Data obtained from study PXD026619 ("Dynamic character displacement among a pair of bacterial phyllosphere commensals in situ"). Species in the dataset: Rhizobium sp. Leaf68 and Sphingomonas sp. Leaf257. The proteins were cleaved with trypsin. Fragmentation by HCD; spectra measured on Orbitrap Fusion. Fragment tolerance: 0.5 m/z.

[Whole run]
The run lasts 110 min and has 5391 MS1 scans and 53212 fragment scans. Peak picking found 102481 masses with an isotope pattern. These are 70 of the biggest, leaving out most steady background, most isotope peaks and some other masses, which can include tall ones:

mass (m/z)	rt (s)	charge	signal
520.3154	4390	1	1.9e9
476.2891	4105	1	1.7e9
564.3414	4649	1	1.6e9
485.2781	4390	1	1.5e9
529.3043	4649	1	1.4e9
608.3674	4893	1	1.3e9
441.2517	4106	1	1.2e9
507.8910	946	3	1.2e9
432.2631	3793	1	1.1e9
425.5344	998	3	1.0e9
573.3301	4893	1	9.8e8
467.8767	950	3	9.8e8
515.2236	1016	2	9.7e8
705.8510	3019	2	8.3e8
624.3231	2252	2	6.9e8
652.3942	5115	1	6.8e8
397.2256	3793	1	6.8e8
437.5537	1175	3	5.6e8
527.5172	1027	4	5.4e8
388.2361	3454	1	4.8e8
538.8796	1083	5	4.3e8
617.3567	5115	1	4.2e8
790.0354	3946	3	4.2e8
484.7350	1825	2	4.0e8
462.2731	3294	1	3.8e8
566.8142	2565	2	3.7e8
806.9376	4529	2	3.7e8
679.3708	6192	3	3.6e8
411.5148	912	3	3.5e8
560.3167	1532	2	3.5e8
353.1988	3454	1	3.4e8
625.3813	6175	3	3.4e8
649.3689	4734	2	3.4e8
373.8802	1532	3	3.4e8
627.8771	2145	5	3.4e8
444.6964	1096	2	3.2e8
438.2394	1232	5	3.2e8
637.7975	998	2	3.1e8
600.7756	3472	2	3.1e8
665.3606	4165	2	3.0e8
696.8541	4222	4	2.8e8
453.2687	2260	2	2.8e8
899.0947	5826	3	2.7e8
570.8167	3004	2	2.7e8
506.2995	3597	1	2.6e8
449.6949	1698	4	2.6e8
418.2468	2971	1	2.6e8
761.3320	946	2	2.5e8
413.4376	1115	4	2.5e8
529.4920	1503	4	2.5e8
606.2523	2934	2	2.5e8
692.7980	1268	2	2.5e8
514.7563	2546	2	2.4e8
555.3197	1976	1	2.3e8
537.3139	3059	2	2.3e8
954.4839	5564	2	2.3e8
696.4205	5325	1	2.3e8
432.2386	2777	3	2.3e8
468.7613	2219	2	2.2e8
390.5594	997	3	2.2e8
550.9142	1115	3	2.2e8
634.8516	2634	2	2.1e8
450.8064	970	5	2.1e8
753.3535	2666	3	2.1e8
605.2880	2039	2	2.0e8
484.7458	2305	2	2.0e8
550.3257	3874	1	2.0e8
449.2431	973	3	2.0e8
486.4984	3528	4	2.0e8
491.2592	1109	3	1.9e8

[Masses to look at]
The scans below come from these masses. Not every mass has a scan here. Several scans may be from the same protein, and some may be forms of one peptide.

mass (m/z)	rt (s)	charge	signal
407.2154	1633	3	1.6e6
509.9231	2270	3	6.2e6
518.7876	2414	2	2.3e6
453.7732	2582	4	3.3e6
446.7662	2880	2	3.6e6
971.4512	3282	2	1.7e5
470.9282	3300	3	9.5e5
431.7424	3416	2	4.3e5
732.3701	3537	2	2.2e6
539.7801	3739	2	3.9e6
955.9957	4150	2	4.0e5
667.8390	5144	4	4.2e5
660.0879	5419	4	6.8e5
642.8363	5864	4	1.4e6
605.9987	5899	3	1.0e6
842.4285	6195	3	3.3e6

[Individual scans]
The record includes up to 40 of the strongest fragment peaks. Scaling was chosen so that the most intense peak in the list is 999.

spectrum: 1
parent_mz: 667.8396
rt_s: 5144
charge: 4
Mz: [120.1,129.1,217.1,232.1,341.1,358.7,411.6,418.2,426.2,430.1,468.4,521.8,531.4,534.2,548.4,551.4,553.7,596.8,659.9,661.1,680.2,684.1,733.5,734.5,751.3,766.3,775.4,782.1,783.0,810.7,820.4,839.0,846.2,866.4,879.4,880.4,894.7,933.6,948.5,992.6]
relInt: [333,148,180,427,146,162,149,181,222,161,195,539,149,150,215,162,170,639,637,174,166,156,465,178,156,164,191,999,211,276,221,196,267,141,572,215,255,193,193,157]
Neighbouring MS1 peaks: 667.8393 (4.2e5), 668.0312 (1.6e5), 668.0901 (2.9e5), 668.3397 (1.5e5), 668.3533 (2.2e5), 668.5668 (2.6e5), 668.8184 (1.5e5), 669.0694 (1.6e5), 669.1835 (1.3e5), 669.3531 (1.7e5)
Explained peaks:
- 232.1: y2
- 418.2: y4
- 948.5: y9
- 531.4: y10++
- 659.9: y13++
- 733.5: y14++
- 782.1: y15++
- 521.8: y15+++
- 839.0: y16++
- 879.4: b9
- 992.6: b10
- 751.3: b22+++ or y22-H2O+++
- 120.1: imm. F
- 880.4: b9 isotope
Likeliest peptide: IGNDHLSAAINPFGAELSSLKDADGR, fairly high
Source protein: a variant or close relative of Aldose epimerase (SB4_07990, A0A147IWF3, Sphingomonas sanguinis)

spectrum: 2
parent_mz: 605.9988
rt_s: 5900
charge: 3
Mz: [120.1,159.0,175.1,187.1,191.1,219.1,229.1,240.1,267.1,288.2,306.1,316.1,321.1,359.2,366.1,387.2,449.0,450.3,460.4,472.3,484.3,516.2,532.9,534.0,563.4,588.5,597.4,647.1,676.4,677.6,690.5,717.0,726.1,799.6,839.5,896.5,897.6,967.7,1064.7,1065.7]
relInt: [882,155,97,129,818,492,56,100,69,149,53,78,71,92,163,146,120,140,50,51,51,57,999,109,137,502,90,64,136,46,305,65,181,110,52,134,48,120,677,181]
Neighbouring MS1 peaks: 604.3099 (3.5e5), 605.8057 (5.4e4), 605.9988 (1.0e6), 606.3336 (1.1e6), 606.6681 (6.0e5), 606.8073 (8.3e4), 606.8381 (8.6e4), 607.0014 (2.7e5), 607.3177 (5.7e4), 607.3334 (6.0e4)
Explained peaks:
- 175.1: y1
- 450.3: y3
- 563.4: y4
- 676.4: y5
- 839.5: y6
- 896.5: y7
- 449.0: y7++
- 967.7: y8
- 1064.7: y9
- 532.9: y9++
- 597.4: y10++
- 647.1: y11++
- 690.5: y12++
- 726.1: y13++
- 799.6: y14++
- 219.1: b2
- 366.1: b3
- 588.5: y10-H2O++
- 717.0: y13-H2O++
- 191.1: a2
- 120.1: imm. F
- 677.6: y5 isotope
- 897.6: y7 isotope
- 1065.7: y9 isotope
Likeliest peptide: AFFASVEPAGYILFKR, high
Source protein: beta-N-acetylhexosaminidase (NS258_04145, A0A147JBF6, Sphingomonas sanguinis)

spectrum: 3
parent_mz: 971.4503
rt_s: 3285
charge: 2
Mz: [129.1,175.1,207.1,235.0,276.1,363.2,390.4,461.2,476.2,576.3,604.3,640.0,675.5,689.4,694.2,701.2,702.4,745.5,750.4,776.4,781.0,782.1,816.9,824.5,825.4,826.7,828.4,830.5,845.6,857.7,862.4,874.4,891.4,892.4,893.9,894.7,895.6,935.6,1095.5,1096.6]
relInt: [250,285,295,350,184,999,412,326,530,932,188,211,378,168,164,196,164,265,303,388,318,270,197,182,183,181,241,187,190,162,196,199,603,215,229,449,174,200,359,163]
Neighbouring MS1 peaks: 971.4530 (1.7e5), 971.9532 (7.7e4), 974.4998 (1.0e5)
Explained peaks:
- 175.1: y1
- 276.1: y2
- 390.4: y3
- 461.2: y4
- 576.3: y5
- 675.5: y6
- 776.4: y7
- 891.4: y8
- 1095.5: y10
- 235.0: b2
- 363.2: b3
- 476.2: b4
- 604.3: b5
- 874.4: y8-NH3
- 845.6: y15-H2O++
- 702.4: b6-NH3
- 830.5: b7-NH3
- 207.1: a2
- 892.4: y8 isotope
- 1096.6: y10 isotope
Likeliest peptide: AYQLQDQGFDTVDANTR, high
Source protein: GTP cyclohydrolase-2 (ribA, A0A147JD91, Sphingomonas sanguinis)

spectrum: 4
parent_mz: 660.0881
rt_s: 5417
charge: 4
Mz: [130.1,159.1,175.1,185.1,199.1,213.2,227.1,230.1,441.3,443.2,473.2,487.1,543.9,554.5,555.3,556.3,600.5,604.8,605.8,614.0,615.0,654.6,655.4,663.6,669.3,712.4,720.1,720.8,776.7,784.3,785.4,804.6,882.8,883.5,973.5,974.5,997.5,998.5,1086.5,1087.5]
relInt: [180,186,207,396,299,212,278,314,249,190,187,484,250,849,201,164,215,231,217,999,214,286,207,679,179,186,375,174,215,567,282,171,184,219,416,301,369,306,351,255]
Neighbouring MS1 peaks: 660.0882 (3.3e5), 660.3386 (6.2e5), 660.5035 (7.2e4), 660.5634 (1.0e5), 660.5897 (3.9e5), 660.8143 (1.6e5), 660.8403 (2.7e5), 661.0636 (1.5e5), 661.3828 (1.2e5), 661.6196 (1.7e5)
Explained peaks:
- 175.1: y1
- 441.3: y3
- 669.3: y5
- 784.3: y6
- 883.5: y7
- 997.5: y8
- 614.0: y10++
- 663.6: y11++
- 720.1: y12++
- 776.7: y13++
- 973.5: b8
- 487.1: b8++
- 1086.5: b9
- 543.9: b9++
- 600.5: b10++
- 159.1: imm. W
- 785.4: y6 isotope
- 974.5: b8 isotope
- 1087.5: b9 isotope
Likeliest peptide: LDREWSGELLIVTQNVDDLHER, high
Source protein: NAD-dependent protein deacylase (cobB, A0A7Y7QX68, Sphingomonas sanguinis)

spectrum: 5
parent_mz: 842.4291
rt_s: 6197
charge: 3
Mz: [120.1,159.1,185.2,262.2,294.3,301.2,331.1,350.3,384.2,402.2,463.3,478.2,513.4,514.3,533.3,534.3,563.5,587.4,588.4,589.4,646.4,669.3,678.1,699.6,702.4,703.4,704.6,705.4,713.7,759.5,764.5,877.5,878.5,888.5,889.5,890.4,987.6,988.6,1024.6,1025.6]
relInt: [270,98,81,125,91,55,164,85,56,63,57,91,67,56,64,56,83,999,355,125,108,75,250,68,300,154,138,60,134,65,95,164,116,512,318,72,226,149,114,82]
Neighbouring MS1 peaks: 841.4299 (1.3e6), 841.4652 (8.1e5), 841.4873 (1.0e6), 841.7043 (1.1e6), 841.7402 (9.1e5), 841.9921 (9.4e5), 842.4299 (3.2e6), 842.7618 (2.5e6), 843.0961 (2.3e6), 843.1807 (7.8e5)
Explained peaks:
- 262.2: y2
- 587.4: y5
- 294.3: y5++
- 702.4: y6
- 888.5: y7
- 987.6: y8
- 350.3: b3
- 463.3: b4
- 764.5: b7
- 877.5: b8
- 1024.6: b9
- 563.5: b10++
- 678.1: b12++
- 713.7: b13++
- 185.2: a2
- 120.1: imm. F
- 159.1: imm. W
- 588.4: y5 isotope
- 703.4: y6 isotope
- 878.5: b8 isotope
- 889.5: y7 isotope
- 988.6: y8 isotope
- 1025.6: b9 isotope
Likeliest peptide: VLHLADDLFTNDALVWDPVESR, high
Source protein: Aldose epimerase (SB4_07990, A0A147IWF3, Sphingomonas sanguinis)

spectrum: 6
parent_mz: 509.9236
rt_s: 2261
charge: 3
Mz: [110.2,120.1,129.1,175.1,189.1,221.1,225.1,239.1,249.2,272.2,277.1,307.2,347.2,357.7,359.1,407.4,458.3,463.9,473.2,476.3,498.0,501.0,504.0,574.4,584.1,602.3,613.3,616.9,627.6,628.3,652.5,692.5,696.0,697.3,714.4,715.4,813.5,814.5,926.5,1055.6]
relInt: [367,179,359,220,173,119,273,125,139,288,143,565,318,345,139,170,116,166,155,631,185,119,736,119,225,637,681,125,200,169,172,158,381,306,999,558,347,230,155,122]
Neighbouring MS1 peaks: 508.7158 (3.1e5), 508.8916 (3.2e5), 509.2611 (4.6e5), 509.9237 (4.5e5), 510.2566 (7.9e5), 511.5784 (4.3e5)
Explained peaks:
- 189.1: y1
- 347.2: y3
- 476.3: y4
- 613.3: y5
- 307.2: y5++
- 714.4: y6
- 357.7: y6++
- 813.5: y7
- 407.4: y7++
- 272.2: y7+++
- 926.5: y8
- 463.9: y8++
- 1055.6: y9
- 652.5: y11++
- 696.0: y12++
- 225.1: b2
- 473.2: b4
- 602.3: b5
- 239.1: y6+++ or y4++
- 458.3: b8++ or y4-H2O
- 504.0: precursor-H2O+++
- 110.2: imm. H
- 120.1: imm. F
Likeliest peptide: HSTFELVTHEASR(me), low; alternatively HSTFELVTHE(me)ASR, very low
These differ only in where the modification sits.
Source protein: Aldose epimerase (SB4_07990, A0A147IWF3, Sphingomonas sanguinis)

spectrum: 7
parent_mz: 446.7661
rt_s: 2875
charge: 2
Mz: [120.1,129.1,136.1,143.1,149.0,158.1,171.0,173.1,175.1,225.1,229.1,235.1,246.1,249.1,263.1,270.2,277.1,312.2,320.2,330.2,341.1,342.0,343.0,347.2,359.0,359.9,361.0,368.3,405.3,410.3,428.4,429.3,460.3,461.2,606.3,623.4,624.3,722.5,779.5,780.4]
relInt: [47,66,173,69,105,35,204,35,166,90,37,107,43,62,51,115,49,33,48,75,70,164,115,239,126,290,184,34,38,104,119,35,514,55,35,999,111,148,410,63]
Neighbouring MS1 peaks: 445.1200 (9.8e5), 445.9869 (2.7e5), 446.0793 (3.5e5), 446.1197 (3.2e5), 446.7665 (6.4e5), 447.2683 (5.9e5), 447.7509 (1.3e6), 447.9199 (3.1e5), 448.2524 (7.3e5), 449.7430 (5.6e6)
Explained peaks:
- 175.1: y1
- 246.1: y2
- 347.2: y3
- 460.3: y4
- 623.4: y5
- 312.2: y5++
- 722.5: y6
- 779.5: y7
- 171.0: b2
- 270.2: b3
- 158.1: y1-NH3
- 229.1: y2-NH3
- 330.2: y3-NH3
- 606.3: y5-NH3
- 143.1: a2
- 405.3: a4
- 136.1: imm. Y
- 461.2: y4 isotope
- 624.3: y5 isotope
- 780.4: y7 isotope
Likeliest peptide: LGVYITAR, high
Source protein: PhoH-like protein (NS258_04870, A0A147HUT2, Sphingomonas sanguinis)

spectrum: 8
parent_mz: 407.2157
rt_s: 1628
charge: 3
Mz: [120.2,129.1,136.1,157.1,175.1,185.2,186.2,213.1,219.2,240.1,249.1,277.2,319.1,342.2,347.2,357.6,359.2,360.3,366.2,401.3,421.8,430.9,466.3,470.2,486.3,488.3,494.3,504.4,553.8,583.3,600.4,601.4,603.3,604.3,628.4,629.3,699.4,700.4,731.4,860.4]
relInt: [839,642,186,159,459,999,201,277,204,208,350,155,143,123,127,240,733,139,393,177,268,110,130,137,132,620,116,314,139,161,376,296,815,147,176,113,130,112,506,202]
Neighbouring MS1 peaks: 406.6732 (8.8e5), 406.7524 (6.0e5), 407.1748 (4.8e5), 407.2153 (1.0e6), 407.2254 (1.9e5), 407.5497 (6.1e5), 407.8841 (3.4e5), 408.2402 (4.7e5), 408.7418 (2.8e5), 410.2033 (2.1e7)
Explained peaks:
- 175.1: y1
- 359.2: y3
- 488.3: y4
- 603.3: y5
- 731.4: y6
- 366.2: y6++
- 860.4: y7
- 430.9: y7++
- 504.4: y8++
- 553.8: y9++
- 213.1: b2
- 157.1: y1-H2O
- 470.2: y4-H2O
- 421.8: y7-H2O++
- 185.2: a2
- 342.2: b3-H2O or y3-NH3
- 401.3: precursor-H2O+++
- 120.2: imm. F
- 604.3: y5 isotope
Likeliest peptide: IVFEKDEPSR, high
Source protein: a variant or close relative of Aldose epimerase (SB4_07990, A0A147IWF3, Sphingomonas sanguinis)

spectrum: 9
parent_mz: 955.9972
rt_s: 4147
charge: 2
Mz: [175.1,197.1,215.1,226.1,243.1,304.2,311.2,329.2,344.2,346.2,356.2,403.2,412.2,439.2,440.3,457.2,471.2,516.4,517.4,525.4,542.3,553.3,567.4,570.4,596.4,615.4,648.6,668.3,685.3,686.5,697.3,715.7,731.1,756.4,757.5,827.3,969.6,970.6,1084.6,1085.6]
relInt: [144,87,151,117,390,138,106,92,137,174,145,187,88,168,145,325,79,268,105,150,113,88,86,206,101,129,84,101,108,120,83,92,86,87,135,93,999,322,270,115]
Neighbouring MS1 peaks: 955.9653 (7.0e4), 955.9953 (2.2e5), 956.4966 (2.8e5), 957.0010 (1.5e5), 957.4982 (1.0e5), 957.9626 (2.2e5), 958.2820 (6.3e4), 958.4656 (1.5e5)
Explained peaks:
- 175.1: y1
- 304.2: y2
- 403.2: y3
- 516.4: y4
- 615.4: y5
- 686.5: y6
- 757.5: y7
- 969.6: y9
- 1084.6: y10
- 685.3: b6
- 756.4: b7
- 827.3: b8
- 668.3: b6-NH3
- 517.4: y4 isotope
- 970.6: y9 isotope
- 1085.6: y10 isotope
Likeliest peptide: LSNQLEAADPDAAVLVER, high
Source protein: GTP cyclohydrolase-2 (ribA, A0A147JD91, Sphingomonas sanguinis)

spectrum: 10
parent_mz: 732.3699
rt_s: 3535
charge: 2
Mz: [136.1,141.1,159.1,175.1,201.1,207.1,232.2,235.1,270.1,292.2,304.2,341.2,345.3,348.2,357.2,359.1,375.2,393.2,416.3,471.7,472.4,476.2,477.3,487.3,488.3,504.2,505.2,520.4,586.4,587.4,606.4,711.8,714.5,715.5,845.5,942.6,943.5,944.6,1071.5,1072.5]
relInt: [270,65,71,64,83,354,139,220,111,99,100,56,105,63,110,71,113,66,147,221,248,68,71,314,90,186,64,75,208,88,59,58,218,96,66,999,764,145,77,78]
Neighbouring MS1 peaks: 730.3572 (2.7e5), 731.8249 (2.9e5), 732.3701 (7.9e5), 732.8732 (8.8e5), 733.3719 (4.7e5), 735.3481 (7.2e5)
Explained peaks:
- 175.1: y1
- 232.2: y2
- 345.3: y3
- 416.3: y4
- 487.3: y5
- 586.4: y6
- 714.5: y7
- 845.5: y8
- 942.6: y9
- 471.7: y9++
- 1071.5: y10
- 235.1: b2
- 292.2: b3
- 393.2: b4
- 606.4: y12-H2O++
- 375.2: b4-H2O
- 504.2: b5-H2O
- 207.1: a2
- 136.1: imm. Y
- 488.3: y5 isotope
- 587.4: y6 isotope
- 715.5: y7 isotope
- 943.5: y9 isotope
Likeliest peptide: AYGTEPMQVAALGR, high
Source protein: beta-N-acetylhexosaminidase (NS258_04145, A0A147JBF6, Sphingomonas sanguinis)

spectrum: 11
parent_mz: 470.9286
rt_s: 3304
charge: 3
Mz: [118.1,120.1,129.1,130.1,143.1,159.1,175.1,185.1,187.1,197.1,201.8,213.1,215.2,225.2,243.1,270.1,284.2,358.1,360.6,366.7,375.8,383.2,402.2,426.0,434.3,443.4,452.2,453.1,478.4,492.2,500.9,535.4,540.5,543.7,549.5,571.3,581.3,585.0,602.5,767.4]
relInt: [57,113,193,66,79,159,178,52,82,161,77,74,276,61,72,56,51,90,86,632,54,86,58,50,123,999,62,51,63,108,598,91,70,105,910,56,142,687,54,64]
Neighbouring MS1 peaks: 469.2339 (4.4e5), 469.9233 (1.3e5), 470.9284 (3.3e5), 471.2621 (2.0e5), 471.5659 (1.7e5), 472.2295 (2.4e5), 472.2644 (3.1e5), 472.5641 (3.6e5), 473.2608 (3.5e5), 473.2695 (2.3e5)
Explained peaks:
- 175.1: y1
- 402.2: y3
- 201.8: y3++
- 602.5: y5
- 358.1: y6++
- 443.4: y8++
- 500.9: y9++
- 549.5: y10++
- 366.7: y10+++
- 585.0: y11++
- 243.1: b2
- 434.3: y8-H2O++
- 225.2: b2-H2O
- 215.2: a2
- 383.2: a4
Likeliest peptide: EIAPDGLIAEARR, high
Source protein: Aldose epimerase (SB4_07990, A0A147IWF3, Sphingomonas sanguinis)

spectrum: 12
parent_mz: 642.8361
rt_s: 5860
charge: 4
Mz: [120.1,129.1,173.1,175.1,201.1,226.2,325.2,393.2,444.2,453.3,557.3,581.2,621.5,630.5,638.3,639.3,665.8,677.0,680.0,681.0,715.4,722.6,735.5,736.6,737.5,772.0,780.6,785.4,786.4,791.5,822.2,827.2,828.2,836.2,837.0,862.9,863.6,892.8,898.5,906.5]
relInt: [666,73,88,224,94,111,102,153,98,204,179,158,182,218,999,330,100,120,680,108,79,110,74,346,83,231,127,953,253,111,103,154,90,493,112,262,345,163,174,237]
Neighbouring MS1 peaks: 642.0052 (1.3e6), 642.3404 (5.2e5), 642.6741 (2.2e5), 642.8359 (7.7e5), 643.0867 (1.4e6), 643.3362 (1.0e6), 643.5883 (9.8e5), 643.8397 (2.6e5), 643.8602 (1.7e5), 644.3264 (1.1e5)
Explained peaks:
- 175.1: y1
- 453.3: y3
- 581.2: y4
- 638.3: y5
- 785.4: y6
- 393.2: y6++
- 898.5: y7
- 444.2: b4
- 557.3: b5
- 791.5: b7
- 906.5: b8
- 630.5: b11++
- 680.0: b12++
- 736.6: b13++
- 772.0: b14++
- 836.2: b15++
- 892.8: b16++
- 226.2: b2-H2O
- 621.5: b11-H2O++
- 827.2: b15-H2O++
- 120.1: imm. F
- 639.3: y5 isotope
- 786.4: y6 isotope
Likeliest peptide: SRAELSFDKPQVLAQLFGQYDR, high
Source protein: PhoH-like protein (NS258_04870, A0A147HUT2, Sphingomonas sanguinis)

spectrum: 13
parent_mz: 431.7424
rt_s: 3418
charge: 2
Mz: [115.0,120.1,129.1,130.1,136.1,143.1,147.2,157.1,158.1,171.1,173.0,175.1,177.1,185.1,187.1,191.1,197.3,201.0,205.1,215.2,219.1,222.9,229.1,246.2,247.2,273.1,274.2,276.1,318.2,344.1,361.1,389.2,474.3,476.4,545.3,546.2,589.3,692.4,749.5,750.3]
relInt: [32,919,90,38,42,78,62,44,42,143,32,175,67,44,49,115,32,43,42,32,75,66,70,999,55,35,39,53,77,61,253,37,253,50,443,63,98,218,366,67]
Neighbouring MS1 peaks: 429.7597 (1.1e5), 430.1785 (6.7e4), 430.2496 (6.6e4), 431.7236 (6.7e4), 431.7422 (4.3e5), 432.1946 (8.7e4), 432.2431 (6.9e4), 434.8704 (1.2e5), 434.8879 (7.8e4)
Explained peaks:
- 175.1: y1
- 246.2: y2
- 361.1: y3
- 474.3: y4
- 545.3: y5
- 273.1: y5++
- 692.4: y6
- 749.5: y7
- 171.1: b2
- 318.2: b3
- 389.2: b4
- 157.1: y1-H2O
- 229.1: y2-NH3
- 344.1: y3-NH3
- 143.1: a2
- 589.3: a6
- 120.1: imm. F
- 546.2: y5 isotope
- 750.3: y7 isotope
Likeliest peptide: LGFAIDAR, high
Source protein: GTP cyclohydrolase-2 (ribA, A0A147JD91, Sphingomonas sanguinis)

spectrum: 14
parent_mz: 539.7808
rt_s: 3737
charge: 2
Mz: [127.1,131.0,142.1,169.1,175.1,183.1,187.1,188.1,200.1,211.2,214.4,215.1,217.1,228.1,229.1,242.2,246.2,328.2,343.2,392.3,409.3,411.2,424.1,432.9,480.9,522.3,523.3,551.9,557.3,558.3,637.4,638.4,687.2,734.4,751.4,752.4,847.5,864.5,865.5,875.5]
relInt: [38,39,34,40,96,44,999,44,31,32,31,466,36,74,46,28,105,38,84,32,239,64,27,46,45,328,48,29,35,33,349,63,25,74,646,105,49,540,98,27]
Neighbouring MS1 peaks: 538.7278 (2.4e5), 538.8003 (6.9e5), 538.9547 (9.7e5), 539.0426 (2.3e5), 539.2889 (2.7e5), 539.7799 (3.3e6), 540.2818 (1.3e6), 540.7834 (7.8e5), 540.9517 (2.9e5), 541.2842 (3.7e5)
Explained peaks:
- 175.1: y1
- 246.2: y2
- 409.3: y3
- 522.3: y4
- 637.4: y5
- 751.4: y6
- 864.5: y7
- 432.9: y7++
- 215.1: b2
- 328.2: b3
- 557.3: b5
- 228.1: y2-H2O
- 734.4: y6-NH3
- 847.5: y7-NH3
- 187.1: a2
- 523.3: y4 isotope
- 638.4: y5 isotope
- 752.4: y6 isotope
- 865.5: y7 isotope
Likeliest peptide: DVLNDLYAR, high
Source protein: PhoH-like protein (NS258_04870, A0A147HUT2, Sphingomonas sanguinis)

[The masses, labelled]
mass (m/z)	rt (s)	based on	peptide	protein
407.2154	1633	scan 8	IVFEKDEPSR	a variant or close relative of Aldose epimerase (A0A147IWF3)
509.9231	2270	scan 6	HSTFELVTHEASR(me) (site uncertain)	Aldose epimerase (A0A147IWF3)
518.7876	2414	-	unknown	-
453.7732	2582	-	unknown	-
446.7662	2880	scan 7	LGVYITAR	PhoH-like protein (A0A147HUT2)
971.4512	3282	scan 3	AYQLQDQGFDTVDANTR	ribA
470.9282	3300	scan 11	EIAPDGLIAEARR	Aldose epimerase (A0A147IWF3)
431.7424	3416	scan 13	LGFAIDAR	ribA
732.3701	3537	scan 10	AYGTEPMQVAALGR	beta-N-acetylhexosaminidase (A0A147JBF6)
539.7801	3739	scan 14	DVLNDLYAR	PhoH-like protein (A0A147HUT2)
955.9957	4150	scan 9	LSNQLEAADPDAAVLVER	ribA
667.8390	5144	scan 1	IGNDHLSAAINPFGAELSSLKDADGR	a variant or close relative of Aldose epimerase (A0A147IWF3)
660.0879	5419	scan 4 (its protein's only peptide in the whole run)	LDREWSGELLIVTQNVDDLHER	cobB (rests on one peptide)
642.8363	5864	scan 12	SRAELSFDKPQVLAQLFGQYDR	PhoH-like protein (A0A147HUT2)
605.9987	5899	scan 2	AFFASVEPAGYILFKR	beta-N-acetylhexosaminidase (A0A147JBF6)
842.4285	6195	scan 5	VLHLADDLFTNDALVWDPVESR	Aldose epimerase (A0A147IWF3)

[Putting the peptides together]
- Scans 1, 5, 6, 8 and 11: 5 peptides of Aldose epimerase (SB4_07990, A0A147IWF3, Sphingomonas sanguinis) or of its close relatives.
- Scans 2 and 10: 2 peptides of beta-N-acetylhexosaminidase (NS258_04145, A0A147JBF6, Sphingomonas sanguinis). These scans cover residues 19-34 and 140-153 of its 334 residues.
- Scans 3, 9 and 13: 3 peptides of GTP cyclohydrolase-2 (ribA, A0A147JD91, Sphingomonas sanguinis). These scans cover residues 63-80 and 260-284 of its 350 residues.
- Scans 7, 12 and 14: 3 peptides of PhoH-like protein (NS258_04870, A0A147HUT2, Sphingomonas sanguinis). These scans cover residues 14-35, 44-51 and 69-77 of its 332 residues.